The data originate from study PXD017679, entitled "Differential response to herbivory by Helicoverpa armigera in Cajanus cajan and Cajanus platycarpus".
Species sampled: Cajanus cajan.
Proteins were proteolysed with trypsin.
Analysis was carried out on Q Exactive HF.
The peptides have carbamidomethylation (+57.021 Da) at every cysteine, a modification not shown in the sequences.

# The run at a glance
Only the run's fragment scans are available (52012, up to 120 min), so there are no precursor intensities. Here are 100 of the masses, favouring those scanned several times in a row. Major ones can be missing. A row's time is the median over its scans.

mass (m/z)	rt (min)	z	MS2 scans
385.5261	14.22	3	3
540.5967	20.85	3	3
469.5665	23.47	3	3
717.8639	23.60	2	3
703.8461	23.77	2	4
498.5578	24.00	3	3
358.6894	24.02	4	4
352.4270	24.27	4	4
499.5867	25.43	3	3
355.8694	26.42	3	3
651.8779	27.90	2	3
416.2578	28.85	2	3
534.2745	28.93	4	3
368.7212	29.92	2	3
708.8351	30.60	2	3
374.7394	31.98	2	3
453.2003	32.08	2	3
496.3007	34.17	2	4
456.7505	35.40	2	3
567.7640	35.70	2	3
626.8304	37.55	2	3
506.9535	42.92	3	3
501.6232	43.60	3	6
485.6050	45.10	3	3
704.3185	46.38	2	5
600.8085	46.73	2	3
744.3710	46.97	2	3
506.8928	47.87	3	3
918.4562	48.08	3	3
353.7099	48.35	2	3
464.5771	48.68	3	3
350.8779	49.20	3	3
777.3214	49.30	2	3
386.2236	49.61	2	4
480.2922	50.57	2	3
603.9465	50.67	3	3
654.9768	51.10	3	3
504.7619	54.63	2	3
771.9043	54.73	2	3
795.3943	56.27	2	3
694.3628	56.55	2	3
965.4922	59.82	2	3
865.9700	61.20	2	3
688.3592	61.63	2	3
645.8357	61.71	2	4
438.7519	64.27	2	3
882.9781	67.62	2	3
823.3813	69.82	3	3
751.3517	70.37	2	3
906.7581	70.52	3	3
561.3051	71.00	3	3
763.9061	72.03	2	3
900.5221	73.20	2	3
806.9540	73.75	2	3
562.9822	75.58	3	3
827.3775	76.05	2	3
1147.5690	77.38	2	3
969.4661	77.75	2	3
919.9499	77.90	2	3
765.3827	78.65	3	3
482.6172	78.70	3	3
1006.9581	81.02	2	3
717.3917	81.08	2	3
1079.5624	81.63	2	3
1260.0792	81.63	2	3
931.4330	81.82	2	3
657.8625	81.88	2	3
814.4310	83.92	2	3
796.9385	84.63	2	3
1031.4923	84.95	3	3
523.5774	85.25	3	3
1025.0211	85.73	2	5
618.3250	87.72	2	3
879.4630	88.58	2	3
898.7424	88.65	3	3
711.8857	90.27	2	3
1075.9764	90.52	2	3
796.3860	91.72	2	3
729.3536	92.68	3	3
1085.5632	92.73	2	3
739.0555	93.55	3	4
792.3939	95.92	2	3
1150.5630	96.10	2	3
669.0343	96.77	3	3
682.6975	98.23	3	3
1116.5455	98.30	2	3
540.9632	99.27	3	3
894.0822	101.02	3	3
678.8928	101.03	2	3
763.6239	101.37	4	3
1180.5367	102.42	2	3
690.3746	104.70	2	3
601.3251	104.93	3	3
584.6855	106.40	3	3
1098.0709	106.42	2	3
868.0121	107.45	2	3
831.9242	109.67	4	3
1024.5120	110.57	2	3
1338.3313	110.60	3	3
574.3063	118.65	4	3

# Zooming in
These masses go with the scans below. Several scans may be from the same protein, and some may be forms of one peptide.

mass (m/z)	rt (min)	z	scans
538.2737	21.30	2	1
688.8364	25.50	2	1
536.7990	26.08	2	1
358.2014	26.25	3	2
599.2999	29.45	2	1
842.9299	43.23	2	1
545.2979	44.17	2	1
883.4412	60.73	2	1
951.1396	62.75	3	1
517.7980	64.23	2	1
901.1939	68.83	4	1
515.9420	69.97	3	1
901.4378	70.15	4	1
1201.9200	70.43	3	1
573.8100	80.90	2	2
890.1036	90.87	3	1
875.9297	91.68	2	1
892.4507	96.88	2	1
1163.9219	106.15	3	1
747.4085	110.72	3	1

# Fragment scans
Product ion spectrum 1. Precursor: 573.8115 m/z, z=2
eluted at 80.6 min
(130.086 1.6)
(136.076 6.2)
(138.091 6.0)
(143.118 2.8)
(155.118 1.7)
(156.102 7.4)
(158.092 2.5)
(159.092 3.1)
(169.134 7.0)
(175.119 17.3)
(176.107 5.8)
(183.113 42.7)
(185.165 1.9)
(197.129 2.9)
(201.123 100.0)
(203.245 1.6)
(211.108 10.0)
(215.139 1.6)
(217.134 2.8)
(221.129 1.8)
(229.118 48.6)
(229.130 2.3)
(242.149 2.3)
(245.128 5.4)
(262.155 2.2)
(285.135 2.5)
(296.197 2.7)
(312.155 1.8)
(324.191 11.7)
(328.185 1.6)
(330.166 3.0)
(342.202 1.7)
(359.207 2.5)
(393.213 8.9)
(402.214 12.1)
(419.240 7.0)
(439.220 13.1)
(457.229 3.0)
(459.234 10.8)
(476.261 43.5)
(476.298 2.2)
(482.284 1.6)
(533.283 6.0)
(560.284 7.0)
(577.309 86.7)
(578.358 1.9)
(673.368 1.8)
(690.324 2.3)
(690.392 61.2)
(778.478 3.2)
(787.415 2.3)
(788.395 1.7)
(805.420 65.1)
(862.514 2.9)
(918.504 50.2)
Peptide call: EVLDITGPFR
Conf.: 0.99
Assignments: 175.119 -> y1 +R, 419.240 -> y3 +PF, 476.261 -> y4 +G, 577.309 -> y5 +T, 690.392 -> y6 +I, 805.420 -> y7 +D, 918.504 -> y8 +L, 229.118 -> b2 +EV, 342.202 -> b3 +L, 457.229 -> b4 +D, 158.092 -> y1-NH3, 402.214 -> y3-NH3, 459.234 -> y4-NH3, 560.284 -> y5-NH3, 673.368 -> y6-NH3, 787.415 -> y7-H2O, 788.395 -> y7-NH3, 211.108 -> b2-H2O, 324.191 -> b3-H2O, 439.220 -> b4-H2O, 201.123 -> a2, 197.129 -> IT-H2O internal, 215.139 -> IT internal, 217.134 -> PF-CO internal, 245.128 -> PF internal, 312.155 -> DIT-H2O internal, 328.185 -> VLD internal, 330.166 -> DIT internal

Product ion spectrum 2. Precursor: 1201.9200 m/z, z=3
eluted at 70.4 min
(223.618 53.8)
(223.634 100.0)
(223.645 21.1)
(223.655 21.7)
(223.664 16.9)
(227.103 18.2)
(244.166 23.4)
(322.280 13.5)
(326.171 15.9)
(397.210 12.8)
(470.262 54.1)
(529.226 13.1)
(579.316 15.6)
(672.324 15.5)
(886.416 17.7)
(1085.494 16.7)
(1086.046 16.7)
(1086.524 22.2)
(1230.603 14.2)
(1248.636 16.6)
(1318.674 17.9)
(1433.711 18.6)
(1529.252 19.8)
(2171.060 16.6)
Peptide call: SASDSVPEVATVSSN[Deamidated]GPAQLSIADEPKEEHVPEPK selected as M+1
Conf.: 0.55
Assignments: 244.166 -> y2 +PK, 470.262 -> y4 +PE, 1318.674 -> y11, 1433.711 -> y12 +D, 2171.060 -> y20, 1086.046 -> y20++, 1230.603 -> b13, 529.226 -> b6-H2O, 326.171 -> VPE internal, 397.210 -> PEVA internal

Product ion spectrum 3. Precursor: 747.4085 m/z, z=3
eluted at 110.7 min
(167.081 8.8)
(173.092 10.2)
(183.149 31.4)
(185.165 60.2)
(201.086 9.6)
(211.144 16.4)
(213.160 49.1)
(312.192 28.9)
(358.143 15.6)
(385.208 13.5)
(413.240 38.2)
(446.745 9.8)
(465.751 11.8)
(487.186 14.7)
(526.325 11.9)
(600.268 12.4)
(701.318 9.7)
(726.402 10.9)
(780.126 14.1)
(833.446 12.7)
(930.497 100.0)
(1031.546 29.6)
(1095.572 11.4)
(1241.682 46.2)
Peptide call: IVEAIAETTAPLTPMEELLAK
Conf.: 0.90
Assignments: 833.446 -> y7, 930.497 -> y8 +P, 465.751 -> y8++, 1031.546 -> y9 +T, 1241.682 -> y11 +PL, 213.160 -> b2 +IV, 413.240 -> b4 +EA, 526.325 -> b5 +I, 726.402 -> b7 +AE, 185.165 -> a2, 173.092 -> TA internal, 183.149 -> PL-CO internal, 201.086 -> EA internal, 211.144 -> PL internal, 312.192 -> PLT internal, 358.143 -> PME internal, 385.208 -> EAIA internal, 487.186 -> PMEE internal, 600.268 -> PMEEL internal

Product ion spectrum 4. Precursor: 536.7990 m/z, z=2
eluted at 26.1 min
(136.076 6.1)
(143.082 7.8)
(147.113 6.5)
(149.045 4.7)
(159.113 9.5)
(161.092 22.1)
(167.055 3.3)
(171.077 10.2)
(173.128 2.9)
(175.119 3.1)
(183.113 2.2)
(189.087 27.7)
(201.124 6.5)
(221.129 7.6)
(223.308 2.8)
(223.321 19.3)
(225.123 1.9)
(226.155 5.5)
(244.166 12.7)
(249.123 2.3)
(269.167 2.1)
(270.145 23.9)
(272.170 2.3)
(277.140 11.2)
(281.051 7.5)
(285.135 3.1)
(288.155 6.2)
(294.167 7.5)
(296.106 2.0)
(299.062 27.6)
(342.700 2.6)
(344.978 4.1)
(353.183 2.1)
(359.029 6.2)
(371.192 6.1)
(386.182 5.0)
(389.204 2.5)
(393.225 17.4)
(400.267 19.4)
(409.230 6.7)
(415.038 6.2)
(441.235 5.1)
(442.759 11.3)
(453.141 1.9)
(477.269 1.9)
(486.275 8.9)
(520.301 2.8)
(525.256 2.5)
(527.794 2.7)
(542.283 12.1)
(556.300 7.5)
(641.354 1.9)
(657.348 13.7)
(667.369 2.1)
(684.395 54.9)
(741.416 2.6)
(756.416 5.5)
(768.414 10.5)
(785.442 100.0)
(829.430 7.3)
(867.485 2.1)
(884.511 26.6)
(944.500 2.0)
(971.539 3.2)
Peptide call: TSVTFHRPK
Conf.: 0.99
Assignments: 147.113 -> y1 +K, 244.166 -> y2 +P, 400.267 -> y3 +R, 269.167 -> y4++ +H, 684.395 -> y5 +F, 342.700 -> y5++, 785.442 -> y6 +T, 393.225 -> y6++, 884.511 -> y7 +V, 442.759 -> y7++, 971.539 -> y8 +S, 486.275 -> y8++, 189.087 -> b2 +TS, 288.155 -> b3 +V, 389.204 -> b4 +T, 829.430 -> b7 +FHR, 226.155 -> y2-H2O, 520.301 -> y4-NH3, 667.369 -> y5-NH3, 768.414 -> y6-NH3, 867.485 -> y7-NH3, 477.269 -> y8-H2O++, 171.077 -> b2-H2O, 270.145 -> b3-H2O, 371.192 -> b4-H2O, 161.092 -> a2, 527.794 -> precursor-H2O++, 173.128 -> VT-CO internal, 183.113 -> VT-H2O internal, 201.124 -> VT internal, 221.129 -> TF-CO internal, 249.123 -> TF internal, 285.135 -> FH internal, 294.167 -> HR internal, 386.182 -> TFH internal, 441.235 -> FHR internal, 542.283 -> TFHR internal

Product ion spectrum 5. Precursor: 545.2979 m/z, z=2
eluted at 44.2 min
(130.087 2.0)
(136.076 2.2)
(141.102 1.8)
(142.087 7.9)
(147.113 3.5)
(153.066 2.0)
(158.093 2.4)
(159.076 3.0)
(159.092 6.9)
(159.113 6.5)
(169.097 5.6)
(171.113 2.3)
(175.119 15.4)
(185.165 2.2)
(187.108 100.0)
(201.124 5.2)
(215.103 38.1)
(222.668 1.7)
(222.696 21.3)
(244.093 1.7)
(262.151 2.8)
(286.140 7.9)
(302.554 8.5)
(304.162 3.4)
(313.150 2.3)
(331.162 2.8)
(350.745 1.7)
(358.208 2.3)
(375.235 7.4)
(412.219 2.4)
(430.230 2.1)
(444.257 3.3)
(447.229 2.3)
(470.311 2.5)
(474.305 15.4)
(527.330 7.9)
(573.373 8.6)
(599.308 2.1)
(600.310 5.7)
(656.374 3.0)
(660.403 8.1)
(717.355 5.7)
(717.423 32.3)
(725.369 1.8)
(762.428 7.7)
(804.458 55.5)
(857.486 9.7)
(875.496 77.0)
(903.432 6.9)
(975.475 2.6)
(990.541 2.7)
Peptide call: DVASGSVVISR
Conf.: 0.99
Assignments: 175.119 -> y1 +R, 262.151 -> y2 +S, 375.235 -> y3 +I, 474.305 -> y4 +V, 573.373 -> y5 +V, 660.403 -> y6 +S, 717.423 -> y7 +G, 804.458 -> y8 +S, 875.496 -> y9 +A, 215.103 -> b2 +DV, 286.140 -> b3 +A, 158.093 -> y1-NH3, 358.208 -> y3-NH3, 857.486 -> y9-H2O, 187.108 -> a2, 159.076 -> AS internal, 171.113 -> VA internal, 201.124 -> IS internal, 331.162 -> SGSV internal

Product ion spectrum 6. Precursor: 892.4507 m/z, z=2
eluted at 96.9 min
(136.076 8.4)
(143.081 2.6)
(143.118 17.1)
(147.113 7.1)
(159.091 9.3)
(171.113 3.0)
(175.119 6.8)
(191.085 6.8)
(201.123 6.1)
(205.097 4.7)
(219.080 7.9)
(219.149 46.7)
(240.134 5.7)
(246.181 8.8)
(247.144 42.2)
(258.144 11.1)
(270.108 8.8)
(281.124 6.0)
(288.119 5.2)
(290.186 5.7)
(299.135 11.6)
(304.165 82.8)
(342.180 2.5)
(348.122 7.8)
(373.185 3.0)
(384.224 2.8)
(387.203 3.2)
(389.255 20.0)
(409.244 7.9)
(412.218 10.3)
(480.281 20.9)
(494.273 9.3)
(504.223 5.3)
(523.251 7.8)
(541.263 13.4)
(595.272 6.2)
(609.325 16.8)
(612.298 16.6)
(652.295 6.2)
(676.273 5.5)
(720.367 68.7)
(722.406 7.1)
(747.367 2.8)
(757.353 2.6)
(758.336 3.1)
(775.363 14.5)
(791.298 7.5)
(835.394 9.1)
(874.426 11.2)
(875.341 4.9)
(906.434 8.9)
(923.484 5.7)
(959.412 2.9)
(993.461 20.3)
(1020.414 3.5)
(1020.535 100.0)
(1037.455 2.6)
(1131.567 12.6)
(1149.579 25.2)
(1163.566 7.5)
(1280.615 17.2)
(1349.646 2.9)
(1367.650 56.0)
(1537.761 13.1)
Peptide call: VFGISMEPSNLEAYVK
Conf.: 0.99
Assignments: 147.113 -> y1 +K, 246.181 -> y2 +V, 409.244 -> y3 +Y, 480.281 -> y4 +A, 609.325 -> y5 +E, 722.406 -> y6 +L, 923.484 -> y8 +SN, 1020.535 -> y9 +P, 1149.579 -> y10 +E, 1280.615 -> y11 +M, 1367.650 -> y12 +S, 1537.761 -> y14 +GI, 247.144 -> b2 +VF, 304.165 -> b3 +G, 1131.567 -> y10-H2O, 1349.646 -> y12-H2O, 219.149 -> a2, 143.118 -> GI-CO internal, 171.113 -> GI internal, 191.085 -> SM-CO internal, 201.123 -> IS internal, 205.097 -> FG internal, 219.080 -> SM internal, 240.134 -> GIS-H2O internal, 258.144 -> GIS internal, 281.124 -> PSN-H2O internal, 299.135 -> PSN internal, 348.122 -> SME internal, 412.218 -> PSNL internal, 541.263 -> PSNLE internal, 612.298 -> PSNLEA internal, 136.076 -> Imm-Y

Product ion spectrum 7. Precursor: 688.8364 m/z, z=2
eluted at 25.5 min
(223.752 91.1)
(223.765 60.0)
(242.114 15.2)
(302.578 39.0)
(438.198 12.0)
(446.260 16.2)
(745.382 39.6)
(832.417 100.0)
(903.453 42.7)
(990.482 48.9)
Peptide call: LDGTSASGGGQAVEK
Conf.: 0.90
Assignments: 446.260 -> y4, 745.382 -> y8, 832.417 -> y9 +S, 903.453 -> y10 +A, 990.482 -> y11 +S

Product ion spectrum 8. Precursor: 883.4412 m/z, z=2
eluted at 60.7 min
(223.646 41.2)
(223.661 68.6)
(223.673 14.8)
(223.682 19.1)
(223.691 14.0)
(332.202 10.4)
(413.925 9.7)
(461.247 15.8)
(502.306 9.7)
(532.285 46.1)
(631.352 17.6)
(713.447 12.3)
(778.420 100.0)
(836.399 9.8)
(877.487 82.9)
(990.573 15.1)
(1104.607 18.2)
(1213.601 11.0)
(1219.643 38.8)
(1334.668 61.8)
Peptide call: TDSKDDNLVFVAGATGR
Conf.: 0.99
Assignments: 461.247 -> y5, 532.285 -> y6 +A, 631.352 -> y7 +V, 778.420 -> y8 +F, 877.487 -> y9 +V, 990.573 -> y10 +L, 1104.607 -> y11 +N, 1219.643 -> y12 +D, 1334.668 -> y13 +D

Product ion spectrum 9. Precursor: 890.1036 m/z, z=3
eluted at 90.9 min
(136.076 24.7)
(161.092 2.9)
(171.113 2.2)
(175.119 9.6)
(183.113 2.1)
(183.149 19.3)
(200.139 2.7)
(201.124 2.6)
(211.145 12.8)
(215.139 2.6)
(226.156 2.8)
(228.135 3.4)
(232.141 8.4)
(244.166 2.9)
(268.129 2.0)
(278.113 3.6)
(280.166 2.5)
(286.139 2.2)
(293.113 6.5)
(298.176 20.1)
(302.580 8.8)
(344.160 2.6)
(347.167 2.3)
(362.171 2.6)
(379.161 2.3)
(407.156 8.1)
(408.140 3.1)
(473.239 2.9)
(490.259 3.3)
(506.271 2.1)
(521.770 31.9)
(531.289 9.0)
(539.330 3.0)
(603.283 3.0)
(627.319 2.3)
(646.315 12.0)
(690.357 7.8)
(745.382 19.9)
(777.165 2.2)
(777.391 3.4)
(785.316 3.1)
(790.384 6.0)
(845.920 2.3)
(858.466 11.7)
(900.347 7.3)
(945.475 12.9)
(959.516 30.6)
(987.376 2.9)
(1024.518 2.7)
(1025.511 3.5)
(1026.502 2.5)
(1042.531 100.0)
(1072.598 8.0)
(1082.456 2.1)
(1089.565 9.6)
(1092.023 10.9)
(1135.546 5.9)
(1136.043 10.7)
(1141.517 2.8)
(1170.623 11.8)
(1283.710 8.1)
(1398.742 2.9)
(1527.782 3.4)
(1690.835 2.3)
Peptide call: STPLSPYTMYEDLKPPASPSPSFR
Conf.: 0.99
Assignments: 175.119 -> y1 +R, 506.271 -> y4 +PSF, 690.357 -> y6 +PS, 777.391 -> y7 +S, 945.475 -> y9 +PA, 473.239 -> y9++, 1042.531 -> y10 +P, 521.770 -> y10++, 1170.623 -> y11 +K, 1283.710 -> y12 +L, 1398.742 -> y13 +D, 1527.782 -> y14 +E, 1690.835 -> y15 +Y, 845.920 -> y15++, 1092.023 -> y19++, 1135.546 -> y20++ +S, 286.139 -> b3 +STP, 1141.517 -> b10, 1024.518 -> y10-H2O, 1025.511 -> y10-NH3, 268.129 -> b3-H2O, 161.092 -> a2, 183.113 -> LS-H2O internal, 183.149 -> PL-CO internal, 201.124 -> LS internal, 211.145 -> PL internal, 226.156 -> KP internal, 280.166 -> PLS-H2O internal, 293.113 -> YE internal, 298.176 -> PLS internal, 344.160 -> PYT-H2O internal, 362.171 -> PYT internal, 408.140 -> YED internal, 785.316 -> PYTMYE internal, 136.076 -> Imm-Y, 1136.043 -> y20++ isotope

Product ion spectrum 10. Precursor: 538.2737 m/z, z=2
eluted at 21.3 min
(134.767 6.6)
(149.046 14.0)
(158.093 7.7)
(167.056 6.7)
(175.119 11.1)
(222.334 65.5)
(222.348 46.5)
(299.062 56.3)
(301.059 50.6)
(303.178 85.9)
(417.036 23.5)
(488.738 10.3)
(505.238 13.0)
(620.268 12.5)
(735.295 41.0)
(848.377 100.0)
Peptide call: VKLDDSDQR
Conf.: 0.99
Assignments: 175.119 -> y1 +R, 303.178 -> y2 +Q, 505.238 -> y4 +SD, 620.268 -> y5 +D, 735.295 -> y6 +D, 848.377 -> y7 +L, 488.738 -> y8++ +K, 158.093 -> y1-NH3

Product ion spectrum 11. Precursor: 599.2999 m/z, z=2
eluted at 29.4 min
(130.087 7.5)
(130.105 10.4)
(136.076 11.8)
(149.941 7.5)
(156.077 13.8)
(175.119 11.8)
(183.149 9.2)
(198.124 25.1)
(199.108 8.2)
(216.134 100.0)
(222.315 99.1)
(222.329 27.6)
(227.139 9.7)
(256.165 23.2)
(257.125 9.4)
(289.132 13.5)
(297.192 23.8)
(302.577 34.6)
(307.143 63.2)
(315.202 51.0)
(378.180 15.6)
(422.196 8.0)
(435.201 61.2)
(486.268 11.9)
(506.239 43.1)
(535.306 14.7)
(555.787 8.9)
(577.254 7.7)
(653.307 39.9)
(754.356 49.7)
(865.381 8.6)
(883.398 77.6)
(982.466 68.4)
Peptide call: SKVETFAGACK
Conf.: 0.99
Assignments: 307.143 -> y2 +CK, 378.180 -> y3 +A, 435.201 -> y4 +G, 506.239 -> y5 +A, 653.307 -> y6 +F, 754.356 -> y7 +T, 883.398 -> y8 +E, 982.466 -> y9 +V, 555.787 -> y10++ +K, 216.134 -> b2 +SK, 315.202 -> b3 +V, 130.087 -> y1-NH3, 289.132 -> y2-H2O, 865.381 -> y8-H2O, 198.124 -> b2-H2O, 199.108 -> b2-NH3, 297.192 -> b3-H2O

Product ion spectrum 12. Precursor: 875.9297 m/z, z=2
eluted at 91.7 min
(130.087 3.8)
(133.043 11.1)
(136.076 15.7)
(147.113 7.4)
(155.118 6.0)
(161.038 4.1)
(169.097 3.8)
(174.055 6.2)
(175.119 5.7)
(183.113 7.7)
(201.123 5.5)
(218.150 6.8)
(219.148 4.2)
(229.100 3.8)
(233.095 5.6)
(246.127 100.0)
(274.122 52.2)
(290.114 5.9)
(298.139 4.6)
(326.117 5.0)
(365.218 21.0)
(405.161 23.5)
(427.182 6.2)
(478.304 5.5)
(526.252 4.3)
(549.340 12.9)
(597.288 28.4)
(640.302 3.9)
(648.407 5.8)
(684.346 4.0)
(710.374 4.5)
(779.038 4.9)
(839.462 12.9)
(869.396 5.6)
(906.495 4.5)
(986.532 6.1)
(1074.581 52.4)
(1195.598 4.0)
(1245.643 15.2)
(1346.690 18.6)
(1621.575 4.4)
Peptide call: CLMTGNPAEEVAIFAK
Conf.: 0.99
Assignments: 147.113 -> y1 +K, 218.150 -> y2 +A, 365.218 -> y3 +F, 478.304 -> y4 +I, 549.340 -> y5 +A, 648.407 -> y6 +V, 906.495 -> y8 +EE, 1074.581 -> y10 +PA, 1245.643 -> y12 +GN, 1346.690 -> y13 +T, 274.122 -> b2 +CL, 405.161 -> b3 +M, 130.087 -> y1-NH3, 201.123 -> y2-NH3, 133.043 -> a1, 246.127 -> a2, 169.097 -> PA internal, 233.095 -> MT internal, 298.139 -> PAE internal, 427.182 -> PAEE internal, 526.252 -> PAEEV internal, 597.288 -> PAEEVA internal

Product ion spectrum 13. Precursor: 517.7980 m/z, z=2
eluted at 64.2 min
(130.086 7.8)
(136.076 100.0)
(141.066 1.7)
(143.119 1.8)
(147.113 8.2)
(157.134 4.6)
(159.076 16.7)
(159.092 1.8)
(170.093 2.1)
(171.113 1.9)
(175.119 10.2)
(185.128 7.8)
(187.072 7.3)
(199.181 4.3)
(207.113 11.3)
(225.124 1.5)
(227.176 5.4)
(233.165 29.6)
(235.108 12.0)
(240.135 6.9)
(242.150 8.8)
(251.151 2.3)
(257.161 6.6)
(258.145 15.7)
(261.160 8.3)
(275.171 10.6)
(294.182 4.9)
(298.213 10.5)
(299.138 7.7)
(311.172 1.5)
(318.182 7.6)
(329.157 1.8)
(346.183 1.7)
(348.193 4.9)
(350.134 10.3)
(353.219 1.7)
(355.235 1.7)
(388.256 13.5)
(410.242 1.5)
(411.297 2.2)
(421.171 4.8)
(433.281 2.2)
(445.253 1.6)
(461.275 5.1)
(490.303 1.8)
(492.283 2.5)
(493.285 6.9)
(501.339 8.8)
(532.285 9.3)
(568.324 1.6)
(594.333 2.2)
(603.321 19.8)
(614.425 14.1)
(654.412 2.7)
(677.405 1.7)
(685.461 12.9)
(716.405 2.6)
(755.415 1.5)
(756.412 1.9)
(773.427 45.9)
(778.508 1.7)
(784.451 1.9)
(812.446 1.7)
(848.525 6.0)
Peptide call: DAYAIIIQK
Conf.: 0.99
Assignments: 147.113 -> y1 +K, 275.171 -> y2 +Q, 388.256 -> y3 +I, 501.339 -> y4 +I, 614.425 -> y5 +I, 685.461 -> y6 +A, 848.525 -> y7 +Y, 187.072 -> b2 +DA, 350.134 -> b3 +Y, 421.171 -> b4 +A, 130.086 -> y1-NH3, 257.161 -> y2-H2O, 258.145 -> y2-NH3, 159.076 -> a2, 157.134 -> AI-CO internal, 185.128 -> AI internal, 199.181 -> II-CO internal, 207.113 -> AY-CO internal, 227.176 -> II internal, 235.108 -> AY internal, 242.150 -> IQ internal, 298.213 -> AII internal, 348.193 -> YAI internal, 355.235 -> IIQ internal, 411.297 -> AIII internal, 461.275 -> YAII internal, 136.076 -> Imm-Y

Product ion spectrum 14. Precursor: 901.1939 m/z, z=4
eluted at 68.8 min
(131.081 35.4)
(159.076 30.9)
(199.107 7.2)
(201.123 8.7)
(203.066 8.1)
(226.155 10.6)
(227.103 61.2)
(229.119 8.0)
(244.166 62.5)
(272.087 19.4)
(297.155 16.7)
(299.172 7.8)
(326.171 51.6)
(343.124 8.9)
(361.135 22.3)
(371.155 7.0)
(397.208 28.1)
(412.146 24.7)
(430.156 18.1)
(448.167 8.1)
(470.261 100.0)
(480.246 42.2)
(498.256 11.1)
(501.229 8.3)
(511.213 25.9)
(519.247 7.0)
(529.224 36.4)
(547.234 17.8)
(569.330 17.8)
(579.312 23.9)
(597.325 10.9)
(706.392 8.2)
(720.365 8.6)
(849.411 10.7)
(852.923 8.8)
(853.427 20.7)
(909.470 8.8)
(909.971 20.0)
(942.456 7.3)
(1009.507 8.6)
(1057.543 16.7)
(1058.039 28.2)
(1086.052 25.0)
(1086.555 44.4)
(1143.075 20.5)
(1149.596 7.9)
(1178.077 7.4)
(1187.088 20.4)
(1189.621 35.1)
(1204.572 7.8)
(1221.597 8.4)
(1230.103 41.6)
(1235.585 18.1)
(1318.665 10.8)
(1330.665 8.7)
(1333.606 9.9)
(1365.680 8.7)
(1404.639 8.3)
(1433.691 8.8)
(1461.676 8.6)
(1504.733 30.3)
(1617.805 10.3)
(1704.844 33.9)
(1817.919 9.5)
Peptide call: SASDSVPEVATVSSNGPAQLSIADEPKEEHVPEPK
Conf.: 0.99
Assignments: 244.166 -> y2 +PK, 470.261 -> y4 +PE, 569.330 -> y5 +V, 706.392 -> y6 +H, 1189.621 -> y10, 397.208 -> y10+++, 1318.665 -> y11 +E, 1433.691 -> y12 +D, 1504.733 -> y13 +A, 1617.805 -> y14 +I, 1704.844 -> y15 +S, 852.923 -> y15++, 1817.919 -> y16 +L, 909.470 -> y16++, 1057.543 -> y19++ +PAQ, 1086.052 -> y20++ +G, 1143.075 -> y21++ +N, 1230.103 -> y23++ +SS, 853.427 -> y24+++ +V, 1365.680 -> y26++ +AT, 159.076 -> b2 +SA, 361.135 -> b4 +SD, 448.167 -> b5 +S, 547.234 -> b6 +V, 226.155 -> y2-H2O, 1178.077 -> y22-NH3++, 1221.597 -> y23-NH3++, 343.124 -> b4-H2O, 430.156 -> b5-H2O, 529.224 -> b6-H2O, 131.081 -> a2, 199.107 -> PE-CO internal, 201.123 -> TV internal, 203.066 -> SD internal, 227.103 -> PE internal, 229.119 -> EV internal, 297.155 -> PAQ internal, 326.171 -> VPE internal, 498.256 -> PEVAT internal, 597.325 -> PEVATV internal, 720.365 -> PKEEHV internal, 1058.039 -> y19++ isotope, 1086.555 -> y20++ isotope

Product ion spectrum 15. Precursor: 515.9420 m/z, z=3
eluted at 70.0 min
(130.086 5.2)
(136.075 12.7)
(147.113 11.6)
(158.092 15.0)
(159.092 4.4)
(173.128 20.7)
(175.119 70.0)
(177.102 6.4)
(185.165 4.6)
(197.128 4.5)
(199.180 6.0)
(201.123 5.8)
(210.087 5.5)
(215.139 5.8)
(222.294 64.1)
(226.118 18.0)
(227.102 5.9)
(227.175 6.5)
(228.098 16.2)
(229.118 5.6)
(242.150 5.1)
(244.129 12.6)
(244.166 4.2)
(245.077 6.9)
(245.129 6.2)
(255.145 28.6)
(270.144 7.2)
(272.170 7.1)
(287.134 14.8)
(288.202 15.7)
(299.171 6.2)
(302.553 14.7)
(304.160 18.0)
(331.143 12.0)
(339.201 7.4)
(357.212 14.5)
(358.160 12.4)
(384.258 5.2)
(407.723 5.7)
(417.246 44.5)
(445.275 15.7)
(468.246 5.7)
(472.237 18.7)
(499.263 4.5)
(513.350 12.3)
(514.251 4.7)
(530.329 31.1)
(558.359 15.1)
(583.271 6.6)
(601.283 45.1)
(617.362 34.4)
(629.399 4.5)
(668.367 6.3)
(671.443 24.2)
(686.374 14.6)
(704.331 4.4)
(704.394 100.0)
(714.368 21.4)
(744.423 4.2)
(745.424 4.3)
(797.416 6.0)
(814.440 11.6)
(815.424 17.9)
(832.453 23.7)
Peptide call: DKLDEIQSSLLER
Conf.: 0.99
Assignments: 175.119 -> y1 +R, 304.160 -> y2 +E, 417.246 -> y3 +L, 530.329 -> y4 +L, 617.362 -> y5 +S, 704.394 -> y6 +S, 832.453 -> y7 +Q, 244.129 -> b2 +DK, 357.212 -> b3 +L, 472.237 -> b4 +D, 601.283 -> b5 +E, 714.368 -> b6 +I, 158.092 -> y1-NH3, 287.134 -> y2-NH3, 814.440 -> y7-H2O, 815.424 -> y7-NH3, 407.723 -> y7-H2O++, 226.118 -> b2-H2O, 227.102 -> b2-NH3, 339.201 -> b3-H2O, 583.271 -> b5-H2O, 686.374 -> a6, 173.128 -> SL-CO internal, 199.180 -> LL-CO internal, 201.123 -> SL internal, 227.175 -> LL internal, 229.118 -> LD internal, 242.150 -> IQ internal, 245.077 -> DE internal, 358.160 -> LDE internal

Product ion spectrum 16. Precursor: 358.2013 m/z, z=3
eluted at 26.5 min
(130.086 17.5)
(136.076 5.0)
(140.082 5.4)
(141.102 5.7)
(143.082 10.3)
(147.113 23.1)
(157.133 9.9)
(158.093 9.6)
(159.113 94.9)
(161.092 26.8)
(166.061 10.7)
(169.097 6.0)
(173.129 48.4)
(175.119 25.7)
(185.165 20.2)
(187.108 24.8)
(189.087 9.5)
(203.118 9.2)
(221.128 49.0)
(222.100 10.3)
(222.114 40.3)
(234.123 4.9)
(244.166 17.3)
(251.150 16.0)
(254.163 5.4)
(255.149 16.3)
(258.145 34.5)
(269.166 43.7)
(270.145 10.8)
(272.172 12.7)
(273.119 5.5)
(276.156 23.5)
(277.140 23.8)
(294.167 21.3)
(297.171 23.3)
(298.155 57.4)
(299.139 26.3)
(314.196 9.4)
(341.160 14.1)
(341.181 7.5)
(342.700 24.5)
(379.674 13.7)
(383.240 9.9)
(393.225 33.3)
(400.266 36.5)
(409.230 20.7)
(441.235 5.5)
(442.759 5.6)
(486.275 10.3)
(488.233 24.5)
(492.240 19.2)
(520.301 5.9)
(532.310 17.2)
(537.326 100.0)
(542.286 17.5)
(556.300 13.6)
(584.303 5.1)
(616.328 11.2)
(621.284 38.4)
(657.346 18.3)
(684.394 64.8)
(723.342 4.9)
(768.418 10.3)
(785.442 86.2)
Same neutral mass as scan 4, in a different charge state and at about the same time. Shared peaks include that scan's y3, y4++, y5, y5++, y6, y6++, y7++ and y8++.
Peptide call: TSVTFHRPK
Conf.: 0.99
Assignments: 147.113 -> y1 +K, 244.166 -> y2 +P, 400.266 -> y3 +R, 537.326 -> y4 +H, 269.166 -> y4++, 684.394 -> y5 +F, 342.700 -> y5++, 785.442 -> y6 +T, 393.225 -> y6++, 442.759 -> y7++ +V, 486.275 -> y8++ +S, 189.087 -> b2 +TS, 130.086 -> y1-NH3, 383.240 -> y3-NH3, 520.301 -> y4-NH3, 768.418 -> y6-NH3, 270.145 -> b3-H2O, 161.092 -> a2, 441.235 -> FHR internal, 542.286 -> TFHR internal

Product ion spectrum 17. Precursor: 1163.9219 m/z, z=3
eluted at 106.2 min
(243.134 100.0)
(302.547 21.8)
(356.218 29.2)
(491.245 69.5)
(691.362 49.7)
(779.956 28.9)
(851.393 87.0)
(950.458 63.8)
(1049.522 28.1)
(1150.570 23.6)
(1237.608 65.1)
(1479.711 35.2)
Peptide call: LEIVECDLEKPDTIGLALGNASTVVCSIGASEK selected as M+1
Conf.: 0.90
Assignments: 491.245 -> y5, 691.362 -> y7 +SI, 851.393 -> y8 +C, 950.458 -> y9 +V, 1049.522 -> y10 +V, 1150.570 -> y11 +T, 1237.608 -> y12 +S, 1479.711 -> y15 +GNA, 243.134 -> b2 +LE, 356.218 -> b3 +I

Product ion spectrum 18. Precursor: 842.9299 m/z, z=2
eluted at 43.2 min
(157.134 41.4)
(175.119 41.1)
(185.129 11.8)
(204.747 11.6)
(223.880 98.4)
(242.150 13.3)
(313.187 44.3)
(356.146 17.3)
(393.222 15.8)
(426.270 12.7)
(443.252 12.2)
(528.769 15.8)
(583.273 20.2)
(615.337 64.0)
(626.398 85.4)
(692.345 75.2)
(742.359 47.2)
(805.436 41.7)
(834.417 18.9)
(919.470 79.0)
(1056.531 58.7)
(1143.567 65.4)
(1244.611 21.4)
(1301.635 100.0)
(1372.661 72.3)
Peptide call: ALQAGTSHNLGQNFAR
Conf.: 0.99
Assignments: 175.119 -> y1 +R, 393.222 -> y3 +FA, 692.345 -> y6 +GQN, 805.436 -> y7 +L, 919.470 -> y8 +N, 1056.531 -> y9 +H, 528.769 -> y9++, 1143.567 -> y10 +S, 1244.611 -> y11 +T, 1301.635 -> y12 +G, 1372.661 -> y13 +A, 185.129 -> b2 +AL, 313.187 -> b3 +Q, 742.359 -> y14-NH3++, 157.134 -> a2, 834.417 -> precursor-NH3++, 242.150 -> LQ internal

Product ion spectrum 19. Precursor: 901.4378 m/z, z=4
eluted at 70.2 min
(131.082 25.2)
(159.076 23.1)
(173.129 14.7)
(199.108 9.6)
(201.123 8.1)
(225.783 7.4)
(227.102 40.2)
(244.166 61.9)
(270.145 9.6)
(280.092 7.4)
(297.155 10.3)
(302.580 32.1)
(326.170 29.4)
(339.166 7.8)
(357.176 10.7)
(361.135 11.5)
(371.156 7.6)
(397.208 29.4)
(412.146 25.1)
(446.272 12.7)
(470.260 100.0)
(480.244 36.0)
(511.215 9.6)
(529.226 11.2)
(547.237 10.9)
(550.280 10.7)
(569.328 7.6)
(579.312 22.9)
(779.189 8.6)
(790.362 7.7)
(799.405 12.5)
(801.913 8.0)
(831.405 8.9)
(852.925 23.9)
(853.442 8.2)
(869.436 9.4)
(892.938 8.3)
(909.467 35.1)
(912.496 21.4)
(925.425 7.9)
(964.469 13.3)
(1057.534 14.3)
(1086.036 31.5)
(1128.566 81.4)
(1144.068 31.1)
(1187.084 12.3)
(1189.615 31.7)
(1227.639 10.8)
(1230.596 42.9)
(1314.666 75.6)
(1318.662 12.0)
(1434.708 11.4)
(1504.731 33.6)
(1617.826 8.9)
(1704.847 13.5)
Compared with scan 14, this peptide measures about 0.98 Da heavier. The peaks in common include that scan's y11, y13, y14, y15, y15++, y16++, y19++ and y20++.
Peptide call: SASDSVPEVATVSSN[Deamidated]GPAQLSIADEPKEEHVPEPK
Conf.: 0.90
Assignments: 244.166 -> y2 +PK, 470.260 -> y4 +PE, 569.328 -> y5 +V, 964.469 -> y8 +EEH, 1189.615 -> y10 +PK, 397.208 -> y10+++, 1318.662 -> y11 +E, 1504.731 -> y13 +AD, 1617.826 -> y14 +I, 1704.847 -> y15 +S, 852.925 -> y15++, 909.467 -> y16++ +L, 1057.534 -> y19++ +PAQ, 1086.036 -> y20++ +G, 1187.084 -> y22++ +SN[Deamidated], 159.076 -> b2 +SA, 361.135 -> b4 +SD, 547.237 -> b6 +SV, 1230.596 -> b13, 529.226 -> b6-H2O, 925.425 -> b10-H2O, 131.082 -> a2, 173.129 -> TV-CO internal, 199.108 -> PE-CO internal, 201.123 -> TV internal, 227.102 -> PE internal, 297.155 -> PAQ internal, 326.170 -> VPE internal

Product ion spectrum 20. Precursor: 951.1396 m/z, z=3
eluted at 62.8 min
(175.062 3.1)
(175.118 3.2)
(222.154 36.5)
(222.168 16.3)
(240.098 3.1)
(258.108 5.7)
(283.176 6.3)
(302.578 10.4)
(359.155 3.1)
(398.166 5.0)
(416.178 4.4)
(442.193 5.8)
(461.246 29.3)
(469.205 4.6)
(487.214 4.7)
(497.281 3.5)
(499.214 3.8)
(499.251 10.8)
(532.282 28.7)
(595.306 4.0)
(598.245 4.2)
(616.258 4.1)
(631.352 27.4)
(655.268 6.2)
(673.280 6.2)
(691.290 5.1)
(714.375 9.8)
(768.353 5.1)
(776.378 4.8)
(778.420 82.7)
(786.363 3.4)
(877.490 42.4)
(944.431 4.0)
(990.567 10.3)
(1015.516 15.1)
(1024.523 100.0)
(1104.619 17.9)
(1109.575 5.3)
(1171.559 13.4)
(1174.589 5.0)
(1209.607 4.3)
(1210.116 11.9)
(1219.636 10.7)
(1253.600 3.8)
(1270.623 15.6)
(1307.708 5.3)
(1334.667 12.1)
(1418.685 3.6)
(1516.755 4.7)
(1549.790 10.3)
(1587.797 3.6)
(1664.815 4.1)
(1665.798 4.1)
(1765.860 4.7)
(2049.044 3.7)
Compared with scan 8, this peptide measures about 1085.53 Da heavier. Shared peaks include that scan's y6, y7, y8, y9, y10, y11, y12 and y13.
Peptide call: SSTGTAEGIPGKTDSKDDNLVFVAGATGR
Conf.: 0.99
Assignments: 175.118 -> y1 +R, 461.246 -> y5, 532.282 -> y6 +A, 631.352 -> y7 +V, 778.420 -> y8 +F, 877.490 -> y9 +V, 990.567 -> y10 +L, 1104.619 -> y11 +N, 1219.636 -> y12 +D, 1334.667 -> y13 +D, 1549.790 -> y15 +SK, 1664.815 -> y16 +D, 1765.860 -> y17 +T, 1024.523 -> y20++ +PGK, 1109.575 -> y22++ +GI, 1209.607 -> y24++ +AE, 691.290 -> b8, 1015.516 -> y20-H2O++, 258.108 -> b3-H2O, 416.178 -> b5-H2O, 487.214 -> b6-H2O, 616.258 -> b7-H2O, 673.280 -> b8-H2O, 786.363 -> b9-H2O, 283.176 -> PGK internal, 359.155 -> KDD internal, 499.251 -> PGKTD internal, 1210.116 -> y24++ isotope

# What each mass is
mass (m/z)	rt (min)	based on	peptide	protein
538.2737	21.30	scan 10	VKLDDSDQR	proline--tRNA ligase (A0A151T4I9)
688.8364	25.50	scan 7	LDGTSASGGGQAVEK	NAD(P)-binding domain-containing protein (A0A151TGD5)
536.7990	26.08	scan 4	TSVTFHRPK	50S ribosomal protein L23, chloroplastic (A0A151TM83)
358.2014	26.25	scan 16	TSVTFHRPK	50S ribosomal protein L23, chloroplastic (A0A151TM83)
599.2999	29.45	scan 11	SKVETFAGACK	proline--tRNA ligase (A0A151T4I9)
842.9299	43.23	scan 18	ALQAGTSHNLGQNFAR	proline--tRNA ligase (A0A151T4I9)
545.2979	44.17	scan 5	DVASGSVVISR	proline--tRNA ligase (A0A151T4I9)
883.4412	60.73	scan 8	TDSKDDNLVFVAGATGR	NAD(P)-binding domain-containing protein (A0A151TGD5)
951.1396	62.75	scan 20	SSTGTAEGIPGKTDSKDDNLVFVAGATGR	NAD(P)-binding domain-containing protein (A0A151TGD5)
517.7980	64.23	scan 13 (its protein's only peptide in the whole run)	DAYAIIIQK	Patellin-3 (A0A151TP02) (rests on one peptide)
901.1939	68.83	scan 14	SASDSVPEVATVSSNGPAQLSIADEPKEEHVPEPK	NAD(P)-binding domain-containing protein (A0A151TGD5)
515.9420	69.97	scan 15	DKLDEIQSSLLER	proline--tRNA ligase (A0A151T4I9)
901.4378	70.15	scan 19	SASDSVPEVATVSSN[Deamidated]GPAQLSIADEPKEEHVPEPK	NAD(P)-binding domain-containing protein (A0A151TGD5)
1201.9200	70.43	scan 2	SASDSVPEVATVSSN[Deamidated]GPAQLSIADEPKEEHVPEPK selected as M+1 (uncertain)	NAD(P)-binding domain-containing protein (A0A151TGD5), if the peptide is right
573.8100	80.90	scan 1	EVLDITGPFR	NAD(P)-binding domain-containing protein (A0A151TGD5)
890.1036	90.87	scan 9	STPLSPYTMYEDLKPPASPSPSFR	NAD(P)-binding domain-containing protein (A0A151TGD5)
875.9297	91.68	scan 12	CLMTGNPAEEVAIFAK	proline--tRNA ligase (A0A151T4I9)
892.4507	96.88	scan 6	VFGISMEPSNLEAYVK	proline--tRNA ligase (A0A151T4I9)
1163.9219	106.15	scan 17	LEIVECDLEKPDTIGLALGNASTVVCSIGASEK selected as M+1	NAD(P)-binding domain-containing protein (A0A151TGD5)
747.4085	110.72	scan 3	IVEAIAETTAPLTPMEELLAK	NAD(P)-binding domain-containing protein (A0A151TGD5)

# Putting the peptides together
- Scans 1, 3, 7, 8, 9, 14, 17, 19 and 20: 8 peptides of NAD(P)-binding domain-containing protein (KK1_012326, A0A151TGD5). These scans cover residues 63-91, 129-186, 306-326 and 445-503 of its 505 residues. Scan 2 may belong here too.
- Scans 5, 6, 10, 11, 12, 15 and 18: 7 peptides of proline--tRNA ligase (KK1_016465, A0A151T4I9). These scans cover residues 262-272, 285-300, 385-393, 417-427, 437-465 and 529-544 of its 546 residues.